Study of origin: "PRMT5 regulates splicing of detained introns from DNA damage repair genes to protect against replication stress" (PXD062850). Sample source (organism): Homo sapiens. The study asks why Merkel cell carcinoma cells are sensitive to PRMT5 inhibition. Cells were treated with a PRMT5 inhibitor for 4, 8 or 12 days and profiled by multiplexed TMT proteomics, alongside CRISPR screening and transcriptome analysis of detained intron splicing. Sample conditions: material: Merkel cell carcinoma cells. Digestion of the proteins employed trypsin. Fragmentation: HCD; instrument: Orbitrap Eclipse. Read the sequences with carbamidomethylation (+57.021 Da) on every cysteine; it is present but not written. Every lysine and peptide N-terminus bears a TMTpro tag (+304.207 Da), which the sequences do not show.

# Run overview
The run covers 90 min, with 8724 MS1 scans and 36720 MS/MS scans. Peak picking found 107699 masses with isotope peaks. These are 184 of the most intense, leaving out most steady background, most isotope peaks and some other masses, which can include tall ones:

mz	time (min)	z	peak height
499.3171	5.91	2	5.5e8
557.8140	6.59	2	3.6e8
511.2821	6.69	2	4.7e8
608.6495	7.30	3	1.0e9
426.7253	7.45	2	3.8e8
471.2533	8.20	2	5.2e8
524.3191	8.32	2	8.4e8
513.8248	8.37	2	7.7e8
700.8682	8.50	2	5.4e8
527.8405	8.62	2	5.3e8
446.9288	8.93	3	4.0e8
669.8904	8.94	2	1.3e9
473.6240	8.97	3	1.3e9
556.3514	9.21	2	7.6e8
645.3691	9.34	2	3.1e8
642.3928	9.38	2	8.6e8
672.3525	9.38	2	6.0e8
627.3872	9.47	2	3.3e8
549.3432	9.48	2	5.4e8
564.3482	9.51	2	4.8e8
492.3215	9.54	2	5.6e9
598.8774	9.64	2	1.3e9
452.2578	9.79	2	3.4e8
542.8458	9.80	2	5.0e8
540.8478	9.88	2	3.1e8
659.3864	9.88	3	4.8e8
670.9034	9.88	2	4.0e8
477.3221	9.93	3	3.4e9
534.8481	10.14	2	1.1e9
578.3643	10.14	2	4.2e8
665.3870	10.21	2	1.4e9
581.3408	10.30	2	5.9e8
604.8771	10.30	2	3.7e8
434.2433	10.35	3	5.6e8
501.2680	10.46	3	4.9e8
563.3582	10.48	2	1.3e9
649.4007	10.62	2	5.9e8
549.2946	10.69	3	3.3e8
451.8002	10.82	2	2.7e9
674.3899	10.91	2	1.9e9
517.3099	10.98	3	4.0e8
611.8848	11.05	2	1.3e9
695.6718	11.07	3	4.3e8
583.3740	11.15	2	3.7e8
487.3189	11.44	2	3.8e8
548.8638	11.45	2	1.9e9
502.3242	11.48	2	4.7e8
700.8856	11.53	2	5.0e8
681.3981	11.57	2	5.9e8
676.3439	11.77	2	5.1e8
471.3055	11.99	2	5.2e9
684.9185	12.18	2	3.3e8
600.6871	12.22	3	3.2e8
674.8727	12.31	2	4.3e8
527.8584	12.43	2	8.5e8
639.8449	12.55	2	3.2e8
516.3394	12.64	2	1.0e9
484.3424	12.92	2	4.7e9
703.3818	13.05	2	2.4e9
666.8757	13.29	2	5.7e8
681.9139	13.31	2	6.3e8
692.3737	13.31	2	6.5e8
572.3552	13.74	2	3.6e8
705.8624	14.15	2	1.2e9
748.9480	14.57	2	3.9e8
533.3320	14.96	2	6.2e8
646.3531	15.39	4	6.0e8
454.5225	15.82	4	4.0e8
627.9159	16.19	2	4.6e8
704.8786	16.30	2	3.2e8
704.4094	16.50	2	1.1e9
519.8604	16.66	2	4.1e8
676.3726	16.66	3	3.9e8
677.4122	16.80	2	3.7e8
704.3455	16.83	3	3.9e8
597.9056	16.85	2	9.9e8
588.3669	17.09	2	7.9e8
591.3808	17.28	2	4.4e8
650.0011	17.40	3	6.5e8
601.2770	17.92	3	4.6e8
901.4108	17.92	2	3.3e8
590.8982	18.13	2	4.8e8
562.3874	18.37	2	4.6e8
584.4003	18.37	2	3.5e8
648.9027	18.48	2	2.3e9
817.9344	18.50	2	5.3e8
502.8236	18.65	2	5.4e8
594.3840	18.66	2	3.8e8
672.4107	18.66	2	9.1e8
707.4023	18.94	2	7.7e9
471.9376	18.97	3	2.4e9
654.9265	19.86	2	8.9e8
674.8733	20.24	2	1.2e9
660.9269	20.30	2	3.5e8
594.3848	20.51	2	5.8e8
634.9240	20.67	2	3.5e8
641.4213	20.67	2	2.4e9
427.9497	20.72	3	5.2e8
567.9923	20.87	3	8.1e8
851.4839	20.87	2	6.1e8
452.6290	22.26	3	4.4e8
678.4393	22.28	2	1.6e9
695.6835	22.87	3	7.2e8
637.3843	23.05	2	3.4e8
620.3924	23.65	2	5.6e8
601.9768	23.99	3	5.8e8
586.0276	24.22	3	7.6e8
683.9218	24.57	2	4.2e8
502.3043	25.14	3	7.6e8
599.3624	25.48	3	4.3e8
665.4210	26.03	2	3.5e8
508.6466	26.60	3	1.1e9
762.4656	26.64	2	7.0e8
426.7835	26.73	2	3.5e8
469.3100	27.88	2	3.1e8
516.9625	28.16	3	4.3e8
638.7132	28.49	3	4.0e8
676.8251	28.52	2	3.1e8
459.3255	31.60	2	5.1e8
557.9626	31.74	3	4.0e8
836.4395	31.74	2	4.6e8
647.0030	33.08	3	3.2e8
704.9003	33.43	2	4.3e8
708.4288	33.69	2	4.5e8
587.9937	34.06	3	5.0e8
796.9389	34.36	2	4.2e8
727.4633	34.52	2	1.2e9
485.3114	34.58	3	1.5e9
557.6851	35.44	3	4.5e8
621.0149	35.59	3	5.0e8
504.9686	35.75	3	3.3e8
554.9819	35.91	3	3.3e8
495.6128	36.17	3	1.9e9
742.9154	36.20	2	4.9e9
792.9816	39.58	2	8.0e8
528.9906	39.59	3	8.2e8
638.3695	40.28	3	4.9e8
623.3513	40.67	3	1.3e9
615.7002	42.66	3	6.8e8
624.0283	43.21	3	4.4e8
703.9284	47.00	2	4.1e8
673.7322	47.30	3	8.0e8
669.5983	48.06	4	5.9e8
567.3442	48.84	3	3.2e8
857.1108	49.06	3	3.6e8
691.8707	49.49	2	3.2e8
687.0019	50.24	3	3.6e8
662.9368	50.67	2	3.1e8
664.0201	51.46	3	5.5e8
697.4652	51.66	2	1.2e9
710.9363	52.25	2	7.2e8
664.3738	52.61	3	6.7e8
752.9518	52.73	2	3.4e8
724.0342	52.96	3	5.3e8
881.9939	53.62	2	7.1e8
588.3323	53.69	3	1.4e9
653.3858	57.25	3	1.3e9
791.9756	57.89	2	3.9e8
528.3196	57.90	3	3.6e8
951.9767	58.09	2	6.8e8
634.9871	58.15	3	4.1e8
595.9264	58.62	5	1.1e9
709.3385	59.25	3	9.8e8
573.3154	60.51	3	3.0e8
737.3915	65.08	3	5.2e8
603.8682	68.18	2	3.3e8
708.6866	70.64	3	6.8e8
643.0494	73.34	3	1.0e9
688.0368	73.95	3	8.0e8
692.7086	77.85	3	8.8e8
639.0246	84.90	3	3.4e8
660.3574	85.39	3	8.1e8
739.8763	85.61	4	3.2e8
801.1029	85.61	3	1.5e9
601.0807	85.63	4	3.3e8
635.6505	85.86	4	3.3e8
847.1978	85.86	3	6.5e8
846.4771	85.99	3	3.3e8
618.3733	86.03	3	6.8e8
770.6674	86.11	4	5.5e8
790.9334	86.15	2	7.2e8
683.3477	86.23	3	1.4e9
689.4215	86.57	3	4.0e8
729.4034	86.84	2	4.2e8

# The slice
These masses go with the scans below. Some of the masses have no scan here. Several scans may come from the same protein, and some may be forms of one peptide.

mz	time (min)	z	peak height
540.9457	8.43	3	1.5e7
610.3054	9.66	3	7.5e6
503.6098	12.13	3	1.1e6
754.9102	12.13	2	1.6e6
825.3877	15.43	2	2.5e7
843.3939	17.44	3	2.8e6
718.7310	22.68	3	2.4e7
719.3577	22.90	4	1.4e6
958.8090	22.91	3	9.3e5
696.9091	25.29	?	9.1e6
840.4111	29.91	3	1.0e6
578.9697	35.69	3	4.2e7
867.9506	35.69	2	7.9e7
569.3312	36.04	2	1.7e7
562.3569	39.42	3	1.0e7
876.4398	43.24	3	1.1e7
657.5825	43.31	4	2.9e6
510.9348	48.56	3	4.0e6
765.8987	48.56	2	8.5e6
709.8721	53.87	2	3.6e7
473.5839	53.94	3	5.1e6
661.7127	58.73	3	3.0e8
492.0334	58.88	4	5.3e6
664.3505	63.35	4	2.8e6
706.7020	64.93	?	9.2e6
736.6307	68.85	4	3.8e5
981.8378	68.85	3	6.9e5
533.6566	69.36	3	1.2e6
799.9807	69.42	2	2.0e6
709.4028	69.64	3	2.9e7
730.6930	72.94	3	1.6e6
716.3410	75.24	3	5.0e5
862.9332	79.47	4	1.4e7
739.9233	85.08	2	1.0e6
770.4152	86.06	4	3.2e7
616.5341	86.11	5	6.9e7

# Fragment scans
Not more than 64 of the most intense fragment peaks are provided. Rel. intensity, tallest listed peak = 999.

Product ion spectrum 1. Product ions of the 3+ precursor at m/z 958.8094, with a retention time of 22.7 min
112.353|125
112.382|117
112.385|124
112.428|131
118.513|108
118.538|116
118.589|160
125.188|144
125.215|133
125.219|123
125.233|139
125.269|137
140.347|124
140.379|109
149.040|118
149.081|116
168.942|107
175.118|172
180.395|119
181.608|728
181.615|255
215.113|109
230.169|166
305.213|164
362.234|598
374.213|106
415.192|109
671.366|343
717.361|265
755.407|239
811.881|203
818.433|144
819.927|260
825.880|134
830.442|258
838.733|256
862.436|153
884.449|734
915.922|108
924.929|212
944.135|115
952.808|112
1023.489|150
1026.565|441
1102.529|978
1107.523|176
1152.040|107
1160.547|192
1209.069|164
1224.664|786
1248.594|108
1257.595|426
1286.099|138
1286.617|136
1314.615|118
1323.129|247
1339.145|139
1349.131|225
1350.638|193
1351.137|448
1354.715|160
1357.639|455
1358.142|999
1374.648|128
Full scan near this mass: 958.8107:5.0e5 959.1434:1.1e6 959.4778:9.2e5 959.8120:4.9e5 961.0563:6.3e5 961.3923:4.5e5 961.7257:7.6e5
Marked peaks:
175.118  y1
374.213  y4
717.361  y9
830.442  y10
1026.565  y12
1224.664  y14
755.407  y16^2+
819.927  y17^2+
884.449  y18^2+
1102.529  y22^2+
362.234  b1
671.366  b4
818.433  b5
1107.523  b8
825.880  b12^2+
924.929  b14^2+
1286.617  b23^2+
215.113  y2-NH3
915.922  b14-H2O^2+
952.808  precursor-H2O^3+
415.192  EER internal
305.213  intact tag
Sequences that fit:
  GPPDFSSDEEREPTPVLGSGAAAAGR (confidence 0.99)
Protein: Lamina-associated polypeptide 2, isoform alpha (TMPO, P42166)

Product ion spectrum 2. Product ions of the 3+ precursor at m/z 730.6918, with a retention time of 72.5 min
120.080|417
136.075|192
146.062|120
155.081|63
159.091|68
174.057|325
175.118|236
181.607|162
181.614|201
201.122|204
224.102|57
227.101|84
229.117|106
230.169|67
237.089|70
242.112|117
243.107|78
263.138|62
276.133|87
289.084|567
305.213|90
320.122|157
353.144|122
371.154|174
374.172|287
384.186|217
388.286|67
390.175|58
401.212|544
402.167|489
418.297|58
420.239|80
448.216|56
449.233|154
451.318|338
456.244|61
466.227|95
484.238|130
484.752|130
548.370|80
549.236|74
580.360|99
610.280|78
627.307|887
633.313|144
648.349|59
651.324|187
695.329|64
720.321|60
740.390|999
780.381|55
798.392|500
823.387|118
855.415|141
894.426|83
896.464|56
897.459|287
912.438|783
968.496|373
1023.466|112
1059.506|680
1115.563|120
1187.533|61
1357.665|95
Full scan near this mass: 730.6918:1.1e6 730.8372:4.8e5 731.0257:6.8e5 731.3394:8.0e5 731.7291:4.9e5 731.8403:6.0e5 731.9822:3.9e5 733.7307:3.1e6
Marked peaks:
237.089  y2
720.321  y7
420.239  b1
651.324  b4
798.392  b5
897.459  b6
968.496  b7
1115.563  b8
1357.665  b10
633.313  b4-H2O
780.381  b5-H2O
120.080  immonium F
305.213  intact tag
Sequences that fit:
  DSGSFVAFQNIPGSELMS (confidence 0.99)
Protein: Lamina-associated polypeptide 2, isoform alpha (TMPO, P42166)

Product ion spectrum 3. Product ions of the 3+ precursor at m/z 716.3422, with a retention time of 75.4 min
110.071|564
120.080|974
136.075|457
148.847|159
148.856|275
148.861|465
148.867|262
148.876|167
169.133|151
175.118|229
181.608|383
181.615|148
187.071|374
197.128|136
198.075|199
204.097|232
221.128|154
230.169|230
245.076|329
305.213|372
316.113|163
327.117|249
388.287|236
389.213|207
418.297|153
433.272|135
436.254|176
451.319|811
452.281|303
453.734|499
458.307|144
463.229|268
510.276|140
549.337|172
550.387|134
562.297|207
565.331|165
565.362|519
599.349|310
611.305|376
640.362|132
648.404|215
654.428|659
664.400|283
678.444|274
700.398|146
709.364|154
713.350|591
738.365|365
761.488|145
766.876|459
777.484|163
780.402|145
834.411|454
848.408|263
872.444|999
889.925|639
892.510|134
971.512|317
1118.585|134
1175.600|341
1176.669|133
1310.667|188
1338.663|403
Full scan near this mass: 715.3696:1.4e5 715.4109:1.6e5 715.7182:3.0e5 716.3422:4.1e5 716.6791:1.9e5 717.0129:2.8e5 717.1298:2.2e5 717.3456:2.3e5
Marked peaks:
204.097  y2
452.281  b1
599.349  b2
700.398  b3
872.444  b5
971.512  b6
1118.585  b7
1175.600  b8
1338.663  b9
738.365  b10^2+
766.876  b11^2+
848.408  b12^2+
187.071  y2-NH3
889.925  b13-H2O^2+
1310.667  a9
110.071  immonium H
120.080  immonium F
136.075  immonium Y
305.213  intact tag
Sequences that fit:
  FFTGDVFGYHGYTFAN (confidence 0.99)
Protein: SUMO-activating enzyme subunit 1 (SAE1, Q9UBE0)

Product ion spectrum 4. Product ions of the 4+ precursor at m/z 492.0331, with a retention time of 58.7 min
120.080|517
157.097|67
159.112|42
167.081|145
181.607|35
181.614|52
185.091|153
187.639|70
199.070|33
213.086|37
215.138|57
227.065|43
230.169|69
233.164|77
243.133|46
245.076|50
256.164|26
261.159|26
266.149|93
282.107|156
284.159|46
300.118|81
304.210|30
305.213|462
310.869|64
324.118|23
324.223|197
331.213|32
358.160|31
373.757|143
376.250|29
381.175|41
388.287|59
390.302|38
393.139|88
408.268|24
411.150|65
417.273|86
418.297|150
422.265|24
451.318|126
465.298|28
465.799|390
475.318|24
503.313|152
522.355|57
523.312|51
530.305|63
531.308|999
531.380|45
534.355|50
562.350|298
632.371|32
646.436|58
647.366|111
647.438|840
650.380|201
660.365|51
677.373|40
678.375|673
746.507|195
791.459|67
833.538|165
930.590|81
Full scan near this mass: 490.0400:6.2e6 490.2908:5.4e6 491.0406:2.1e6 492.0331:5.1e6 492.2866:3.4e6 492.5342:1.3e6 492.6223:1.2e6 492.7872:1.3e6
Marked peaks:
451.318  y1
534.355  y2
647.438  y3
324.223  y3^2+
746.507  y4
373.757  y4^2+
833.538  y5
417.273  y5^2+
930.590  y6
465.799  y6^2+
523.312  y7^2+
531.308  b2
678.375  b3
791.459  b4
408.268  y5-H2O^2+
660.365  b3-H2O
503.313  a2
650.380  a3
157.097  PS-CO internal
167.081  PS-H2O internal
185.091  PS internal
213.086  DP internal
215.138  LE-CO internal
227.065  ED-H2O internal
233.164  FL-CO internal
243.133  LE internal
245.076  ED internal
261.159  FL internal
266.149  PSV-H2O internal
282.107  DPS-H2O internal
284.159  PSV internal
300.118  DPS internal
358.160  LED internal
120.080  immonium F
305.213  intact tag
Sequences that fit:
  PEFLEDPSVLT(-18.01)K (confidence 0.90)
Protein: Lamina-associated polypeptide 2, isoform alpha (TMPO, P42166)

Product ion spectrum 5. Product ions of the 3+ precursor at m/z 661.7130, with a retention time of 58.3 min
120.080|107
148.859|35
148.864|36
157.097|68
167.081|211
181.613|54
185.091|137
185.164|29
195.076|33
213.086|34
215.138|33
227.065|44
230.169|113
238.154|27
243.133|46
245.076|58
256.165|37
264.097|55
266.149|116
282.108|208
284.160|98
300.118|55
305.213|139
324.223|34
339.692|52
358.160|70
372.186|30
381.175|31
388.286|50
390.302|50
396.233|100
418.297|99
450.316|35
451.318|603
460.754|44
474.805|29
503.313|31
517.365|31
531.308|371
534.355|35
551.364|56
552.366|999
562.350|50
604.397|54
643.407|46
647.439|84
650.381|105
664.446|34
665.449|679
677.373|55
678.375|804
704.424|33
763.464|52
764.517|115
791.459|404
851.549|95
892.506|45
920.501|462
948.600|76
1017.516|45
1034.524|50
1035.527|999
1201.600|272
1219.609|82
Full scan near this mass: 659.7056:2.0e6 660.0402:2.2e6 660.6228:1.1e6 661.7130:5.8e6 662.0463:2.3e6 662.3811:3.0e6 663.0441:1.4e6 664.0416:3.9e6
Relative to scan 4, this peptide measures about 18.01 Da heavier. Shared peaks include scan 4's b2, b3, b4 and y1. Shifted by that mass: that scan's y2 to 552.366, y3 to 665.449, y4 to 764.517, y5 to 851.549, y6 to 948.600.
Marked peaks:
451.318  y1
552.366  y2
665.449  y3
764.517  y4
851.549  y5
948.600  y6
474.805  y6^2+
531.308  b2
678.375  b3
791.459  b4
920.501  b5
1035.527  b6
1219.609  b8
534.355  y2-H2O
647.439  y3-H2O
324.223  y3-H2O^2+
1017.516  b6-H2O
1201.600  b8-H2O
503.313  a2
650.381  a3
763.464  a4
892.506  a5
157.097  PS-CO internal
167.081  PS-H2O internal
185.091  PS internal
213.086  DP internal
215.138  LT internal
227.065  ED-H2O internal
243.133  LE internal
245.076  ED internal
266.149  PSV-H2O internal
282.108  DPS-H2O internal
284.160  PSV internal
300.118  DPS internal
358.160  LED internal
120.080  immonium F
305.213  intact tag
Sequences that fit:
  PEFLEDPSVLTK (confidence 0.99)
Protein: Lamina-associated polypeptide 2, isoform alpha (TMPO, P42166)

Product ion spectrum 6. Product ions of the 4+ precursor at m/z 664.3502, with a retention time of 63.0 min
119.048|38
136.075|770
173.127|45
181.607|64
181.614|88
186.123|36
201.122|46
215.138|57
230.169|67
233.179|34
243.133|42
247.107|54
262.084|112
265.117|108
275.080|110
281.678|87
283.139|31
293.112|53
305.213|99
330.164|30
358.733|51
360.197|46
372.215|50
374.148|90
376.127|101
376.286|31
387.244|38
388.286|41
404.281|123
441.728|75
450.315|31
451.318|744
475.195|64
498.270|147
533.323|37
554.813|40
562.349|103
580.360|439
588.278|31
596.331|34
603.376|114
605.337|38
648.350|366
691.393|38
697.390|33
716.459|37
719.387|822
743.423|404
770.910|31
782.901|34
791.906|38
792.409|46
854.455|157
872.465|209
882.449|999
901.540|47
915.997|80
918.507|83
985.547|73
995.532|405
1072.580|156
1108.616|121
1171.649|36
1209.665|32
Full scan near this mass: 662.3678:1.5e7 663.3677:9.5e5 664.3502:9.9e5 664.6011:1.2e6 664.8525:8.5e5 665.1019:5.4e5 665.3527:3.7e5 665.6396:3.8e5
Marked peaks:
451.318  y1
580.360  y2
743.423  y3
372.215  y3^2+
872.465  y4
985.547  y5
1072.580  y6
1171.649  y7
404.281  b1
533.323  b2
648.350  b3
719.387  b4
882.449  b5
995.532  b6
1108.616  b7
1209.665  b8
562.349  y2-H2O
281.678  y2-H2O^2+
854.455  y4-H2O
376.286  a1
691.393  a4
173.127  SL-CO internal
201.122  SL internal
215.138  LT internal
243.133  LE internal
262.084  TC internal
265.117  EY-CO internal
275.080  CN internal
293.112  EY internal
330.164  SLE internal
374.148  CNV internal
376.127  TCN internal
475.195  TCNV internal
136.075  immonium Y
305.213  intact tag
Sequences that fit:
  VEDAYILTCNVSLEYEK (confidence 0.99)
Protein: T-complex protein 1 subunit zeta (CCT6A, P40227)

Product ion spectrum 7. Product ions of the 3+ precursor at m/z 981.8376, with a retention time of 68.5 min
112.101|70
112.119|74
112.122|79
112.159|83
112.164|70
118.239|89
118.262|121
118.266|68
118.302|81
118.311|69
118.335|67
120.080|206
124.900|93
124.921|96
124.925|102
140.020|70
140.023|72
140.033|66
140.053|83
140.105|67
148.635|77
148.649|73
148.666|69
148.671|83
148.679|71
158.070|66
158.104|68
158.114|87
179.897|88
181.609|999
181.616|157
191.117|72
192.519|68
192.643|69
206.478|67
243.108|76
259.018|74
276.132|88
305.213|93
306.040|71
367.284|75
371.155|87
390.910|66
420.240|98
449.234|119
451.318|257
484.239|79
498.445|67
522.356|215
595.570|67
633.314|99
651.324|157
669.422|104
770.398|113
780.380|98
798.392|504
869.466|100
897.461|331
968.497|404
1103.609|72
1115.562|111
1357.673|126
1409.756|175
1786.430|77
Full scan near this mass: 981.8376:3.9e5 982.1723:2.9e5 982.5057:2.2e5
Against scan 2, the neutral mass is about 753.44 Da heavier. Shared peaks include scan 2's b1, b4, b5, b6, b7, b8 and b10.
Marked peaks:
451.318  y1
522.356  y2
669.422  y3
1103.609  y7
420.240  b1
651.324  b4
798.392  b5
897.461  b6
968.497  b7
1115.562  b8
1357.673  b10
1409.756  y11-CH4SO
633.314  b4-H2O
780.380  b5-H2O
770.398  a5
869.466  a6
371.155  PGSE internal
484.239  PGSEL internal
120.080  immonium F
305.213  intact tag
Sequences that fit:
  DSGSFVAFQNIPGSELM(+15.99)SSFAK (confidence 0.99)
Protein: Lamina-associated polypeptide 2, isoform alpha (TMPO, P42166)

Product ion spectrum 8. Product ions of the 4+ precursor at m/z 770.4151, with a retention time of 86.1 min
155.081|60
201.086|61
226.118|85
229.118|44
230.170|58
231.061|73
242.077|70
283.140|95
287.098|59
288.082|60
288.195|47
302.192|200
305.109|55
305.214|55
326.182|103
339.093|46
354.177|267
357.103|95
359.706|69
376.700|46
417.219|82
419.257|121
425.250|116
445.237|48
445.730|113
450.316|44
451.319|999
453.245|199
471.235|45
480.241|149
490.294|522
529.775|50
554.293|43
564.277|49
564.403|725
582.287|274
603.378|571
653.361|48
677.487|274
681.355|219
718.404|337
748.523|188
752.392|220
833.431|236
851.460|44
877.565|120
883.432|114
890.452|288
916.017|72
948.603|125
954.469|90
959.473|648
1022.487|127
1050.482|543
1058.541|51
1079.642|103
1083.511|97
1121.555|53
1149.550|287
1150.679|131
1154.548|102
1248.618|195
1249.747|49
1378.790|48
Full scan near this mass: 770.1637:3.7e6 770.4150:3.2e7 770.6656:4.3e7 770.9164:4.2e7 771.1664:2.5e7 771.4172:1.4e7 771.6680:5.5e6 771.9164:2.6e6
Marked peaks:
451.319  y1
564.403  y2
677.487  y3
748.523  y4
877.565  y5
948.603  y6
1079.642  y7
1150.679  y8
1249.747  y9
1378.790  y10
916.017  y16^2+
419.257  b1
490.294  b2
603.378  b3
718.404  b4
833.431  b5
890.452  b6
1050.482  b7
1149.550  b8
1248.618  b9
1022.487  a7
1121.555  a8
155.081  PG internal
201.086  AE internal
226.118  PGA internal
229.118  ID internal
231.061  DD internal
283.140  PGAG internal
288.082  DDG internal
354.177  PGAGA internal
453.245  PGAGAV internal
305.214  intact tag
Sequences that fit:
  NAIDDGCVVPGAGAVEVAMAEALIK (confidence 0.99)
Protein: T-complex protein 1 subunit zeta (CCT6A, P40227)

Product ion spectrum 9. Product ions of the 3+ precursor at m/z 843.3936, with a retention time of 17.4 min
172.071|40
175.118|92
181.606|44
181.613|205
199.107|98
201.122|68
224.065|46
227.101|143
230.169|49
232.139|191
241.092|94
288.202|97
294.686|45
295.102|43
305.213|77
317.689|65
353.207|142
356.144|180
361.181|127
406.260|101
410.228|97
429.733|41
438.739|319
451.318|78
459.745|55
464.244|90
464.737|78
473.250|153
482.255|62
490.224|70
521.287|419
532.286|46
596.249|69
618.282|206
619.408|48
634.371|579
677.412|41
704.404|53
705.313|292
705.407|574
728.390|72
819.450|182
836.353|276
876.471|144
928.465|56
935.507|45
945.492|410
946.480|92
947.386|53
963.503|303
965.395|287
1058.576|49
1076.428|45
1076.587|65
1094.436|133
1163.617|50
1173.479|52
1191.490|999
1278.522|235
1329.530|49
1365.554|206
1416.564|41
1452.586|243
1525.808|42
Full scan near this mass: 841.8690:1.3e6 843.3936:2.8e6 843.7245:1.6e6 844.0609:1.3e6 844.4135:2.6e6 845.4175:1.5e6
Marked peaks:
175.118  y1
232.139  y2
361.181  y3
490.224  y4
618.282  y6
705.313  y7
836.353  y8
965.395  y9
1094.436  y10
1191.490  y11
596.249  y11^2+
1278.522  y12
1365.554  y13
1452.586  y14
406.260  b1
521.287  b2
634.371  b3
705.407  b4
819.450  b5
876.471  b6
963.503  b7
1076.587  b8
1163.617  b9
947.386  y9-H2O
1076.428  y10-H2O
1173.479  y11-H2O
945.492  b7-H2O
946.480  b7-NH3
1058.576  b8-H2O
677.412  a4
935.507  a7
172.071  NG internal
199.107  PE-CO internal
201.122  SL internal
227.101  PE internal
356.144  PEE internal
305.213  intact tag
Sequences that fit:
  TDLANGSLSSSPEEMSGAEEGR (confidence 0.99)
Protein: DDB1- and CUL4-associated factor 8 (DCAF8, Q5TAQ9)

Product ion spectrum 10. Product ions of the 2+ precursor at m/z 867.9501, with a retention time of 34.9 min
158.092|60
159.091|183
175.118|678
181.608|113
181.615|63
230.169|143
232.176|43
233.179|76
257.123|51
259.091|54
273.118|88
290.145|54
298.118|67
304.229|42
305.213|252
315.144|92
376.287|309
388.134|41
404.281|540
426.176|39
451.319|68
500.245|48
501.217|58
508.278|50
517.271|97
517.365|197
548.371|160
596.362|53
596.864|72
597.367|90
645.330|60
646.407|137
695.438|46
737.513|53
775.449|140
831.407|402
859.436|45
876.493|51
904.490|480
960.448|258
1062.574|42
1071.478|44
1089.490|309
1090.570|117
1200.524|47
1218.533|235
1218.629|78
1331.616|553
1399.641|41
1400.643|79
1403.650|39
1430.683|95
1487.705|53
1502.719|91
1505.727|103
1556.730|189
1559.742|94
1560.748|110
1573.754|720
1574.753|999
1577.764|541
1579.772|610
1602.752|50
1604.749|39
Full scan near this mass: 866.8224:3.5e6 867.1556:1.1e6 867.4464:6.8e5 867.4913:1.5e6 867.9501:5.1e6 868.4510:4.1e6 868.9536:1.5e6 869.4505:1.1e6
Marked peaks:
175.118  y1
290.145  y2
517.271  y4
645.330  y5
831.407  y6
960.448  y7
1089.490  y8
1218.533  y9
1331.616  y10
404.281  b1
517.365  b2
646.407  b3
775.449  b4
904.490  b5
1090.570  b6
1218.629  b7
158.092  y1-NH3
273.118  y2-NH3
500.245  y4-NH3
1071.478  y8-H2O
1200.524  y9-H2O
376.287  a1
876.493  a5
1062.574  a6
859.436  precursor-NH3^2+
257.123  QQ internal
259.091  EE internal
315.144  WQ internal
388.134  EEE internal
501.217  IEEE internal
159.091  immonium W
305.213  intact tag
Sequences that fit:
  VIEEEWQQVDR (confidence 0.99)
Protein: Lamina-associated polypeptide 2, isoform alpha (TMPO, P42166)

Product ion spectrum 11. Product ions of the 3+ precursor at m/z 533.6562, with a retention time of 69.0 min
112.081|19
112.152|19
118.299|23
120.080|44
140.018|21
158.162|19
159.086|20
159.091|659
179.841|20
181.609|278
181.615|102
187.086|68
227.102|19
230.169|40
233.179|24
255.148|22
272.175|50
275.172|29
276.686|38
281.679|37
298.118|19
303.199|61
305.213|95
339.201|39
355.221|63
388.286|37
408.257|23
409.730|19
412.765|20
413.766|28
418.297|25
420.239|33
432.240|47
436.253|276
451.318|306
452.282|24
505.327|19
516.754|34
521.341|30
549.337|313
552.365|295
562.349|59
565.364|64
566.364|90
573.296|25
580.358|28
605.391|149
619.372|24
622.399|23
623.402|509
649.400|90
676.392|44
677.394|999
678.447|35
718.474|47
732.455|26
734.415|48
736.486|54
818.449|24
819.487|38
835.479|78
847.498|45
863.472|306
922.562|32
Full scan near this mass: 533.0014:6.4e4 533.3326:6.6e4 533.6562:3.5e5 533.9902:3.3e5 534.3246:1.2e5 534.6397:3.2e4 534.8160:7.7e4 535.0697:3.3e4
Marked peaks:
451.318  y1
552.365  y2
276.686  y2^2+
623.402  y3
736.486  y4
922.562  y5
436.253  b1
549.337  b2
677.394  b3
863.472  b4
605.391  y3-H2O
303.199  y3-H2O^2+
718.474  y4-H2O
408.257  a1
521.341  a2
649.400  a3
835.479  a4
159.091  immonium W
305.213  intact tag
Sequences that fit:
  MLQWLATK (confidence 0.99)
Protein: Abasic site processing protein HMCES (HMCES, Q96FZ2)

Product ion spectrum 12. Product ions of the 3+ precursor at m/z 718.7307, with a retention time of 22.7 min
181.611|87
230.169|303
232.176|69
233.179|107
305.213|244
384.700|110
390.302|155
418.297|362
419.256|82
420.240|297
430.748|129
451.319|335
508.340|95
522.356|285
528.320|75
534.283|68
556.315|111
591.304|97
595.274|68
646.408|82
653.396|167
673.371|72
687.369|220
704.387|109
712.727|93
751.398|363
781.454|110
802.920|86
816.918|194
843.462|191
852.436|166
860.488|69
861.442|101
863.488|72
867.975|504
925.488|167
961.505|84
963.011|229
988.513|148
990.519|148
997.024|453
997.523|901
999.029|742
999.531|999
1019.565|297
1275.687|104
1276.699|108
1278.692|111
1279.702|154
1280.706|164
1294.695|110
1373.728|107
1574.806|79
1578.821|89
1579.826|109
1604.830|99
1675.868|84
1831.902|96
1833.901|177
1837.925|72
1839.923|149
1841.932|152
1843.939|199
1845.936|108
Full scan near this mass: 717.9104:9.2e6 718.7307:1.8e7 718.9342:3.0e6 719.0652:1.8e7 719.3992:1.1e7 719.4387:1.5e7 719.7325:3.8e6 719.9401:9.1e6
Marked peaks:
451.319  y1
522.356  y2
653.396  y3
781.454  y4
1294.695  y9
867.975  y13^2+
420.240  b1
534.283  b2
591.304  b3
704.387  b4
860.488  b5
430.748  b5^2+
1373.728  b10
687.369  b10^2+
751.398  b11^2+
816.918  b12^2+
852.436  b13^2+
843.462  b5-NH3
712.727  precursor-H2O^3+
305.213  intact tag
Sequences that fit:
  DNGIRPSSLEQMAK (confidence 0.99)
Protein: Trifunctional enzyme subunit beta, mitochondrial (HADHB, P55084)

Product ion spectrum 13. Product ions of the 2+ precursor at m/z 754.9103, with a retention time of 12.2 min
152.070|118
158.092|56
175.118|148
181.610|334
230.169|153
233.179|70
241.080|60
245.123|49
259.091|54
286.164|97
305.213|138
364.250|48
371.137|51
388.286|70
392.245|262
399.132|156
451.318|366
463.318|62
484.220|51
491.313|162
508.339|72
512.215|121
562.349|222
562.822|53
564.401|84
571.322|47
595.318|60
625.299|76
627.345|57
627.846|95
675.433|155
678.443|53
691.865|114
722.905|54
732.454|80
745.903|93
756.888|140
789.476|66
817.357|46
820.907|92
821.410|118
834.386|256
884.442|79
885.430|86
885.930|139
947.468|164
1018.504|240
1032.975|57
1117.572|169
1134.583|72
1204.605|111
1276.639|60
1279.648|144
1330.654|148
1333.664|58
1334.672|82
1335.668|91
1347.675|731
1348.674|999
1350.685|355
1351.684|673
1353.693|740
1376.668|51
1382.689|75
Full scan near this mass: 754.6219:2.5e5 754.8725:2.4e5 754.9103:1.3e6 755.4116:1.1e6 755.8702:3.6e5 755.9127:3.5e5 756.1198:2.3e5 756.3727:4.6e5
Marked peaks:
175.118  y1
834.386  y8
947.468  y9
1018.504  y10
1117.572  y11
392.245  b1
491.313  b2
562.349  b3
675.433  b4
732.454  b5
789.476  b6
1134.583  b9
158.092  y1-NH3
245.123  y2-NH3
817.357  y8-NH3
364.250  a1
463.318  a2
745.903  precursor-H2O^2+
305.213  intact tag
Sequences that fit:
  SVALGGCGQLSR (confidence 0.99)
Protein: F-box/LRR-repeat protein 15 (FBXL15, Q9H469)

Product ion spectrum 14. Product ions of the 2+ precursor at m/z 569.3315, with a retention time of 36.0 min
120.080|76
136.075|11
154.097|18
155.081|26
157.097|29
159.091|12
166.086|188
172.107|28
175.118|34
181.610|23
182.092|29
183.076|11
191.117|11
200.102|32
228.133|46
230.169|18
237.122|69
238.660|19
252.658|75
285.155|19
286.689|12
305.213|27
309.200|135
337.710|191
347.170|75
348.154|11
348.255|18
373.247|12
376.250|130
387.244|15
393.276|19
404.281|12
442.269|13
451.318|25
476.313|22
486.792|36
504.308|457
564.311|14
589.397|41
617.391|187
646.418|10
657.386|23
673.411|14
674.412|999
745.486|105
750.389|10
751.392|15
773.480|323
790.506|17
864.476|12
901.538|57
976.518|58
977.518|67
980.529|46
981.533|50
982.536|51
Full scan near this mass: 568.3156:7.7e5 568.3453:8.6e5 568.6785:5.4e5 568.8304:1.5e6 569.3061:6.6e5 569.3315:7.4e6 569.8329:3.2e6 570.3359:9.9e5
Marked peaks:
166.086  y1
237.122  y2
376.250  b1
504.308  b2
617.391  b3
674.412  b4
773.480  b5
901.538  b6
347.170  y3-H2O
348.154  y3-NH3
657.386  b4-NH3
348.255  a1
476.313  a2
589.397  a3
646.418  a4
745.486  a5
157.097  GV internal
172.107  QA-CO internal
200.102  QA internal
228.133  VQ internal
285.155  GVQ internal
120.080  immonium F
305.213  intact tag
Sequences that fit:
  AQLGVQAF (confidence 0.99)
Protein: T-complex protein 1 subunit zeta (CCT6A, P40227)

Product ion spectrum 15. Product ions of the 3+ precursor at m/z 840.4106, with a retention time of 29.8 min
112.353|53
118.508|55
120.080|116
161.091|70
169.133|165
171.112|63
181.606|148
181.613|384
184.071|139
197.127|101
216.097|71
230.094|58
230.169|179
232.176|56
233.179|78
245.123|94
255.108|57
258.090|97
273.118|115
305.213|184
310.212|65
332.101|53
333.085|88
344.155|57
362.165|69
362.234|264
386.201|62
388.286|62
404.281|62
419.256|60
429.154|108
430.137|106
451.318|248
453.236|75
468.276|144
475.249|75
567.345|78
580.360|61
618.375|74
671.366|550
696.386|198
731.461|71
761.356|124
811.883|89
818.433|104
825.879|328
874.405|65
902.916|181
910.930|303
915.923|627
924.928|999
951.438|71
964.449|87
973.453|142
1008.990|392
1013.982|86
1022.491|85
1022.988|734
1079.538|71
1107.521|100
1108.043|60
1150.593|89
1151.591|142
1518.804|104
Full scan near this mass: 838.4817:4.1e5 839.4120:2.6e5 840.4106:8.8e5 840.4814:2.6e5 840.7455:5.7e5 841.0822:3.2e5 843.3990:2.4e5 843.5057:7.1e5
Compared with scan 1, the neutral mass is about 355.20 Da lighter. Recurring here: scan 1's b1, b4, b5, b8, b12^2+ and b14^2+. Shifted by that mass: scan 1's y9 to 362.165 (y5 here), y10 to 475.249 (y6 here).
Marked peaks:
161.091  y2
362.165  y5
475.249  y6
362.234  b1
671.366  b4
818.433  b5
1107.521  b8
761.356  b11^2+
825.879  b12^2+
874.405  b13^2+
924.928  b14^2+
973.453  b15^2+
1022.988  b16^2+
1079.538  b17^2+
1108.043  b18^2+
344.155  y5-H2O
915.923  b14-H2O^2+
964.449  b15-H2O^2+
1013.982  b16-H2O^2+
169.133  PV-CO internal
171.112  LG internal
197.127  PV internal
216.097  SGA internal
273.118  GSGA internal
310.212  PVL internal
120.080  immonium F
305.213  intact tag
Sequences that fit:
  GPPDFSSDEEREPTPVLGSGAA (confidence 0.99)
Protein: Lamina-associated polypeptide 2, isoform alpha (TMPO, P42166)

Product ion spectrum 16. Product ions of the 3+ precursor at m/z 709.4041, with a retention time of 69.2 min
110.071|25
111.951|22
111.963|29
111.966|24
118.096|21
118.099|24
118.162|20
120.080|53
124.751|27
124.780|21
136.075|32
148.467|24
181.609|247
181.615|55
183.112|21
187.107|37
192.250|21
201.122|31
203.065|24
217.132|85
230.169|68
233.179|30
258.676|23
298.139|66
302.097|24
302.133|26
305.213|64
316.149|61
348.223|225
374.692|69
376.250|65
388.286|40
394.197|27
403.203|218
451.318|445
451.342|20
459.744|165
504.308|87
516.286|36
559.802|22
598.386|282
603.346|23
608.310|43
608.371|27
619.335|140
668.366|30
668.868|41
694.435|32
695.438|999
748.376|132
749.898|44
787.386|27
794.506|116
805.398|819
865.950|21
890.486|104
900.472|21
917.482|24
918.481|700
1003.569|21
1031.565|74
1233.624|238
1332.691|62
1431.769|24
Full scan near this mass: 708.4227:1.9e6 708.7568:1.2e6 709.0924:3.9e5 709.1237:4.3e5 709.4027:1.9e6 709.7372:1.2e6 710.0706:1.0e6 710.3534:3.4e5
Marked peaks:
451.318  y1
598.386  y2
695.438  y3
348.223  y3^2+
794.506  y4
376.250  b1
504.308  b2
619.335  b3
748.376  b4
805.398  b5
918.481  b6
1031.565  b7
1233.624  b9
1332.691  b10
1431.769  b11
787.386  b5-H2O
900.472  b6-H2O
890.486  a6
1003.569  a7
183.112  LS-H2O internal
201.122  LS internal
203.065  SD internal
298.139  LSD-H2O internal
302.097  DEG internal
302.133  SDV internal
316.149  LSD internal
120.080  immonium F
305.213  intact tag
Sequences that fit:
  AQDEGLLSDVVPFK (confidence 0.99)
Protein: Trifunctional enzyme subunit beta, mitochondrial (HADHB, P55084)

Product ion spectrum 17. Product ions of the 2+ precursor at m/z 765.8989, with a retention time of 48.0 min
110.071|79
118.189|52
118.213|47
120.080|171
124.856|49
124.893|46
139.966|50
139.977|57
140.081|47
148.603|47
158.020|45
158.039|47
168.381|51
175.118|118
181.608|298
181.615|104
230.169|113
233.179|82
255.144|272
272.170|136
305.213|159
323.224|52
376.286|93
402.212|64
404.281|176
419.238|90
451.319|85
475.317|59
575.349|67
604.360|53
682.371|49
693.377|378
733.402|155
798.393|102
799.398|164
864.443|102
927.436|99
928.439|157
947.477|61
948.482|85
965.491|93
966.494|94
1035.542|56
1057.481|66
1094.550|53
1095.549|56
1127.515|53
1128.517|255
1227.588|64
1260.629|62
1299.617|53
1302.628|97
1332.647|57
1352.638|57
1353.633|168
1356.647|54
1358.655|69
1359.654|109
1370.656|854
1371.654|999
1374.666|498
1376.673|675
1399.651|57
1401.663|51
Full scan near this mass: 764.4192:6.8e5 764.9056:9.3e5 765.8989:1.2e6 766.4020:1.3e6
Marked peaks:
175.118  y1
272.170  y2
419.238  y3
798.393  y6
927.436  y7
1127.515  y9
404.281  b1
475.317  b2
604.360  b3
733.402  b4
864.443  b5
965.491  b6
255.144  y2-NH3
402.212  y3-NH3
947.477  b6-H2O
1094.550  b7-H2O
376.286  a1
120.080  immonium F
305.213  intact tag
966.494  b6 iso1
1095.549  b7-H2O iso1
Sequences that fit:
  VAEEMTFFPR (confidence 0.99)
Protein: Torsin-1B (TOR1B, O14657)

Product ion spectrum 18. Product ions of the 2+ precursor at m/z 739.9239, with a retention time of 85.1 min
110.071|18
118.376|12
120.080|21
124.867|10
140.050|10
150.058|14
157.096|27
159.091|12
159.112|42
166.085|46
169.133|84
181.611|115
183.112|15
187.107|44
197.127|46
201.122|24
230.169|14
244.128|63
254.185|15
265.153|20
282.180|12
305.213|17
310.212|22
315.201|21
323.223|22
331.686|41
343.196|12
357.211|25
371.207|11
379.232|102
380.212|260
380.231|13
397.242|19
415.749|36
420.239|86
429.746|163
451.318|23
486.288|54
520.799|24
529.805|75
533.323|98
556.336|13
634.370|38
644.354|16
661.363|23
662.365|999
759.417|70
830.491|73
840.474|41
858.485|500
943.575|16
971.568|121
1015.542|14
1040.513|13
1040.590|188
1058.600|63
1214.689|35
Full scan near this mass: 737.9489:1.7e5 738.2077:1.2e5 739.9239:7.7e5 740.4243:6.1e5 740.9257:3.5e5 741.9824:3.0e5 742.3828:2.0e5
Marked peaks:
166.085  y1
265.153  y2
420.239  b1
533.323  b2
662.365  b3
759.417  b4
858.485  b5
971.568  b6
1058.600  b7
1214.689  b9
644.354  b3-H2O
840.474  b5-H2O
1040.590  b7-H2O
634.370  a3
830.491  a5
943.575  a6
157.096  VG internal
159.112  SV-CO internal
169.133  PV-CO internal
183.112  LS-H2O internal
187.107  SV internal
197.127  PV internal
201.122  LS internal
244.128  SVG internal
310.212  PVL internal
343.196  SVGV internal
357.211  LSVG internal
397.242  PVLS internal
120.080  immonium F
305.213  intact tag
Sequences that fit:
  DLEPVLSVGVF (confidence 0.99)
Protein: Torsin-1B (TOR1B, O14657)

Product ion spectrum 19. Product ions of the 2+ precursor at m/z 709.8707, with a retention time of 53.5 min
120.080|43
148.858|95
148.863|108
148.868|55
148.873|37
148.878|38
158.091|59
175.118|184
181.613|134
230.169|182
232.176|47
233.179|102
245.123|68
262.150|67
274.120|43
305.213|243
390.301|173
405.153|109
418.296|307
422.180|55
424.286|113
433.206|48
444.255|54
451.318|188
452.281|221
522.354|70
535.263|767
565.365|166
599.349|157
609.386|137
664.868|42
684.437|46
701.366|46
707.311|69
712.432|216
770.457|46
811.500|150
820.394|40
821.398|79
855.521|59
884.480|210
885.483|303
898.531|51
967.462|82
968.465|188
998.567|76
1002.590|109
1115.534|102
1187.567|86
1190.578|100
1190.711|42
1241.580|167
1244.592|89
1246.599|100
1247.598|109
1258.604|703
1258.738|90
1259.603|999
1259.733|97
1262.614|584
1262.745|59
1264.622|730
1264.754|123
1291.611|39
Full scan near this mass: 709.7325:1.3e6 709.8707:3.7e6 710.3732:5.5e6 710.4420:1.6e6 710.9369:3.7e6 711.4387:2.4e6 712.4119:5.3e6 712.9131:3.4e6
Marked peaks:
175.118  y1
262.150  y2
422.180  y3
535.263  y4
707.311  y6
820.394  y7
967.462  y8
452.281  b1
599.349  b2
712.432  b3
884.480  b5
158.091  y1-NH3
245.123  y2-NH3
405.153  y3-NH3
424.286  a1
684.437  a3
433.206  FLGD internal
120.080  immonium F
305.213  intact tag
Sequences that fit:
  FFLGDLCSR (confidence 0.99)
Protein: Sterol-4-alpha-carboxylate 3-dehydrogenase, decarboxylating (NSDHL, Q15738)

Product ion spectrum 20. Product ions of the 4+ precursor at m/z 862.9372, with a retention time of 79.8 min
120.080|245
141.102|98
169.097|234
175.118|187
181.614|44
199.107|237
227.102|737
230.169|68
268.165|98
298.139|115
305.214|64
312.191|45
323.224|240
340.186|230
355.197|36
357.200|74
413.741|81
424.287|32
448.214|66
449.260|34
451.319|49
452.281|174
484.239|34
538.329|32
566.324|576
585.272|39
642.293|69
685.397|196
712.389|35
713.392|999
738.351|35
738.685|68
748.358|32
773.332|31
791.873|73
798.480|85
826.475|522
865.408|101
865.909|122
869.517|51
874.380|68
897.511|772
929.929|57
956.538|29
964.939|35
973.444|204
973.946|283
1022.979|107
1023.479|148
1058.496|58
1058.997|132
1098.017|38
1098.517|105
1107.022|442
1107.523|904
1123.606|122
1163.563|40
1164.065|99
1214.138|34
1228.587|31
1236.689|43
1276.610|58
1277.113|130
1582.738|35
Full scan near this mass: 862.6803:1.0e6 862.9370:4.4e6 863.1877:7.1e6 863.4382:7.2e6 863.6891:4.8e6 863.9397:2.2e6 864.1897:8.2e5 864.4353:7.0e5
Marked peaks:
175.118  y1
448.214  y4
585.272  y5
642.293  y6
773.332  y7
874.380  y8
452.281  b1
1214.138  b19-H2O^2+
424.287  a1
120.080  immonium F
305.214  intact tag
Sequences that fit:
  FRFNFLAPELPAVSEFSTSETMGHSADR picked at isotope +1 (confidence 0.75)
  something else (confidence 0.25)
Protein: Trifunctional enzyme subunit beta, mitochondrial (HADHB, P55084), if the peptide is right

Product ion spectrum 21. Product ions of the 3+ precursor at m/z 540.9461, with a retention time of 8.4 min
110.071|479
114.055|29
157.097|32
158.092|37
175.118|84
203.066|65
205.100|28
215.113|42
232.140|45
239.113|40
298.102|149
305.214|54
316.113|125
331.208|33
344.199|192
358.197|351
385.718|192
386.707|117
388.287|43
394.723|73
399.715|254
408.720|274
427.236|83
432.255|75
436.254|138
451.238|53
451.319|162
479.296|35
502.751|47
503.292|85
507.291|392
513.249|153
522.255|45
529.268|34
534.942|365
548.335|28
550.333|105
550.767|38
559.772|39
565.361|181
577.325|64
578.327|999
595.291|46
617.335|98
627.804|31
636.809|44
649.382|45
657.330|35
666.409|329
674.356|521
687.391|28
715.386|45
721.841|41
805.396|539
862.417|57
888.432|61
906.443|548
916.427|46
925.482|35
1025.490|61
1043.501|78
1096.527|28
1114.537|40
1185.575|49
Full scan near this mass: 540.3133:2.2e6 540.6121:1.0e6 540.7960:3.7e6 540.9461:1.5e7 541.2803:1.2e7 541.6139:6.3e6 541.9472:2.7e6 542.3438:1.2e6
Marked peaks:
175.118  y1
232.140  y2
331.208  y3
432.255  y4
503.292  y5
617.335  y6
674.356  y7
805.396  y8
906.443  y9
1043.501  y10
522.255  y10^2+
1114.537  y11
1185.575  y12
436.254  b1
507.291  b2
578.327  b3
715.386  b4
358.197  b4^2+
408.720  b5^2+
502.751  b7^2+
559.772  b8^2+
595.291  b9^2+
158.092  y1-NH3
215.113  y2-NH3
657.330  y7-NH3
888.432  y9-H2O
1025.490  y10-H2O
513.249  y10-H2O^2+
1096.527  y11-H2O
399.715  b5-H2O^2+
550.767  b8-H2O^2+
636.809  b10-H2O^2+
479.296  a2
550.333  a3
687.391  a4
534.942  precursor-H2O^3+
157.097  VG internal
239.113  HT internal
110.071  immonium H
305.214  intact tag
Sequences that fit:
  MAAHTMGNATVGR (confidence 0.99)
Protein: Lamina-associated polypeptide 2, isoform alpha (TMPO, P42166)

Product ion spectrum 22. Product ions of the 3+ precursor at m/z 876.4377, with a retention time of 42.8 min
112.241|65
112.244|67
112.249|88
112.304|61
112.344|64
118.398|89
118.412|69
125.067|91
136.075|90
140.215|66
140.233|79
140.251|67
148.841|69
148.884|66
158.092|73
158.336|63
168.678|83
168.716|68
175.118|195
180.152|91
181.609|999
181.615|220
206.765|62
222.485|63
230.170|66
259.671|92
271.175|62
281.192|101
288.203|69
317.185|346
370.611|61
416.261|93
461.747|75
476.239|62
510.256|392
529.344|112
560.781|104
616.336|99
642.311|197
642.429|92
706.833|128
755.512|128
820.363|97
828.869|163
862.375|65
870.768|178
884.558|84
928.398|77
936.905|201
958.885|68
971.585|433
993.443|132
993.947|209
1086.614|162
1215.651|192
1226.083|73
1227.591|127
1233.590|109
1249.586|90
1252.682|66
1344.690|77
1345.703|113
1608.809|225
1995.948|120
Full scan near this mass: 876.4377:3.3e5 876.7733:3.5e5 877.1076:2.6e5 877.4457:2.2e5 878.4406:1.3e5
Marked peaks:
175.118  y1
288.203  y2
416.261  y3
529.344  y4
642.429  y5
755.512  y6
884.558  y7
971.585  y8
1086.614  y9
1215.651  y10
1344.690  y11
1608.809  y13
259.671  b2^2+
317.185  b3^2+
510.256  b7^2+
560.781  b8^2+
642.311  b9^2+
706.833  b10^2+
828.869  b12^2+
936.905  b14^2+
993.443  b15^2+
158.092  y1-NH3
271.175  y2-NH3
616.336  b3-NH3
928.398  b14-NH3^2+
870.768  precursor-NH3^3+
136.075  immonium Y
993.947  b15^2+ iso1
1345.703  y11 iso1
Sequences that fit:
  GRDPSSDTYEEDSELLLQIR (confidence 0.99)
Protein: SUMO-activating enzyme subunit 1 (SAE1, Q9UBE0)

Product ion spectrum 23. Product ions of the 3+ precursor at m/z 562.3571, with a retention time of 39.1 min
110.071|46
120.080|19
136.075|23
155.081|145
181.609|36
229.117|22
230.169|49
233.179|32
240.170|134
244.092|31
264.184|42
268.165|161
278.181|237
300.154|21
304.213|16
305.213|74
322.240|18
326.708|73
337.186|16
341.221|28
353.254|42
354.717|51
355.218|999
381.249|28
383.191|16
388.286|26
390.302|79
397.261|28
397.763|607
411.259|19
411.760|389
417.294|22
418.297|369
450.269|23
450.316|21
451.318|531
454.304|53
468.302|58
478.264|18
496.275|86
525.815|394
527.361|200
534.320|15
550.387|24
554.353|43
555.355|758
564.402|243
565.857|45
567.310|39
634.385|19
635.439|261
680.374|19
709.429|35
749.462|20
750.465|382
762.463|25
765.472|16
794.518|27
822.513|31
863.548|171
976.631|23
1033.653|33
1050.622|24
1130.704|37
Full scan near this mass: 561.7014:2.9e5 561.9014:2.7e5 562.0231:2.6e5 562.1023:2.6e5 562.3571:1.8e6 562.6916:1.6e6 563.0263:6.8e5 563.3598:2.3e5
Marked peaks:
451.318  y1
564.402  y2
635.439  y3
750.465  y4
863.548  y5
976.631  y6
1033.653  y7
1130.704  y8
565.857  y8^2+
634.385  y9^2+
418.297  b1
555.355  b2
278.181  b2^2+
326.708  b3^2+
709.429  b4
355.218  b4^2+
822.513  b5
411.760  b5^2+
468.302  b6^2+
1050.622  b7
525.815  b7^2+
390.302  a1
527.361  a2
794.518  a5
155.081  PG internal
229.117  ID internal
268.165  PGI internal
300.154  IDA internal
381.249  PGII internal
496.275  PGIID internal
567.310  PGIIDA internal
110.071  immonium H
305.213  intact tag
Sequences that fit:
  LHPGIIDAIK (confidence 0.99)
Protein: Torsin-1B (TOR1B, O14657)

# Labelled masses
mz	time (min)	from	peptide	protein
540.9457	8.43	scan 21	MAAHTMGNATVGR	TMPO
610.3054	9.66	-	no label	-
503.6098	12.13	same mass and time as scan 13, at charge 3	SVALGGCGQLSR	FBXL15
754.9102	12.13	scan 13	SVALGGCGQLSR	FBXL15
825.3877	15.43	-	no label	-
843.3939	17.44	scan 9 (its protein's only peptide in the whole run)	TDLANGSLSSSPEEMSGAEEGR	DCAF8 (rests on one peptide)
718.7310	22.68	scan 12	DNGIRPSSLEQMAK	HADHB
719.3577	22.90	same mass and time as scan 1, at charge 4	GPPDFSSDEEREPTPVLGSGAAAAGR	TMPO
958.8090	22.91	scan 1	GPPDFSSDEEREPTPVLGSGAAAAGR	TMPO
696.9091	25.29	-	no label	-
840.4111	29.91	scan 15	GPPDFSSDEEREPTPVLGSGAA	TMPO
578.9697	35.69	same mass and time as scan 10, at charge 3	VIEEEWQQVDR	TMPO
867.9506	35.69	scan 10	VIEEEWQQVDR	TMPO
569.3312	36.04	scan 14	AQLGVQAF	CCT6A
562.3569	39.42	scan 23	LHPGIIDAIK	TOR1B
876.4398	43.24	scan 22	GRDPSSDTYEEDSELLLQIR	SAE1
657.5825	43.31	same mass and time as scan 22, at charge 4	GRDPSSDTYEEDSELLLQIR	SAE1
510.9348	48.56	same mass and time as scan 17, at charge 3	VAEEMTFFPR	TOR1B
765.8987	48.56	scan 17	VAEEMTFFPR	TOR1B
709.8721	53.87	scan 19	FFLGDLCSR	NSDHL
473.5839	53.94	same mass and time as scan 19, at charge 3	FFLGDLCSR	NSDHL
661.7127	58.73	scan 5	PEFLEDPSVLTK	TMPO
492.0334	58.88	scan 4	PEFLEDPSVLT(-18.01)K	TMPO
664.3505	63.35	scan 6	VEDAYILTCNVSLEYEK	CCT6A
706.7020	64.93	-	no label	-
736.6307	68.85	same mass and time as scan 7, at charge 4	DSGSFVAFQNIPGSELM(+15.99)SSFAK	TMPO
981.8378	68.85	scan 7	DSGSFVAFQNIPGSELM(+15.99)SSFAK	TMPO
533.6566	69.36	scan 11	MLQWLATK	HMCES
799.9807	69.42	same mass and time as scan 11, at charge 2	MLQWLATK	HMCES
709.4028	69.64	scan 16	AQDEGLLSDVVPFK	HADHB
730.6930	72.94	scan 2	DSGSFVAFQNIPGSELMS	TMPO
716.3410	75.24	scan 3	FFTGDVFGYHGYTFAN	SAE1
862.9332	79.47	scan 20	FRFNFLAPELPAVSEFSTSETMGHSADR picked at isotope +1 (uncertain)	HADHB, if the peptide is right
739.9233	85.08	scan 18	DLEPVLSVGVF	TOR1B
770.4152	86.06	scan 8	NAIDDGCVVPGAGAVEVAMAEALIK	CCT6A
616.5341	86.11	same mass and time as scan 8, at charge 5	NAIDDGCVVPGAGAVEVAMAEALIK	CCT6A

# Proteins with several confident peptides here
- Scans 1, 2, 4, 5, 7, 10, 15 and 21: 7 peptides of Lamina-associated polypeptide 2, isoform alpha (TMPO, P42166). These scans cover residues 2-13, 61-86, 441-462, 501-511 and 638-650 of its 694 residues.
- Scans 3 and 22: 2 peptides of SUMO-activating enzyme subunit 1 (SAE1, Q9UBE0). These scans cover residues 153-168 and 254-273 of its 346 residues.
- Scans 6, 8 and 14: 3 peptides of T-complex protein 1 subunit zeta (CCT6A, P40227). These scans cover residues 225-241, 400-424 and 433-440 of its 531 residues.
- Scans 12 and 16: 2 peptides of Trifunctional enzyme subunit beta, mitochondrial (HADHB, P55084). These scans cover residues 255-268 and 278-291 of its 474 residues. Scan 20 may belong here too.
- Scans 17, 18 and 23: 3 peptides of Torsin-1B (TOR1B, O14657). These scans cover residues 182-191, 242-252 and 307-316 of its 336 residues.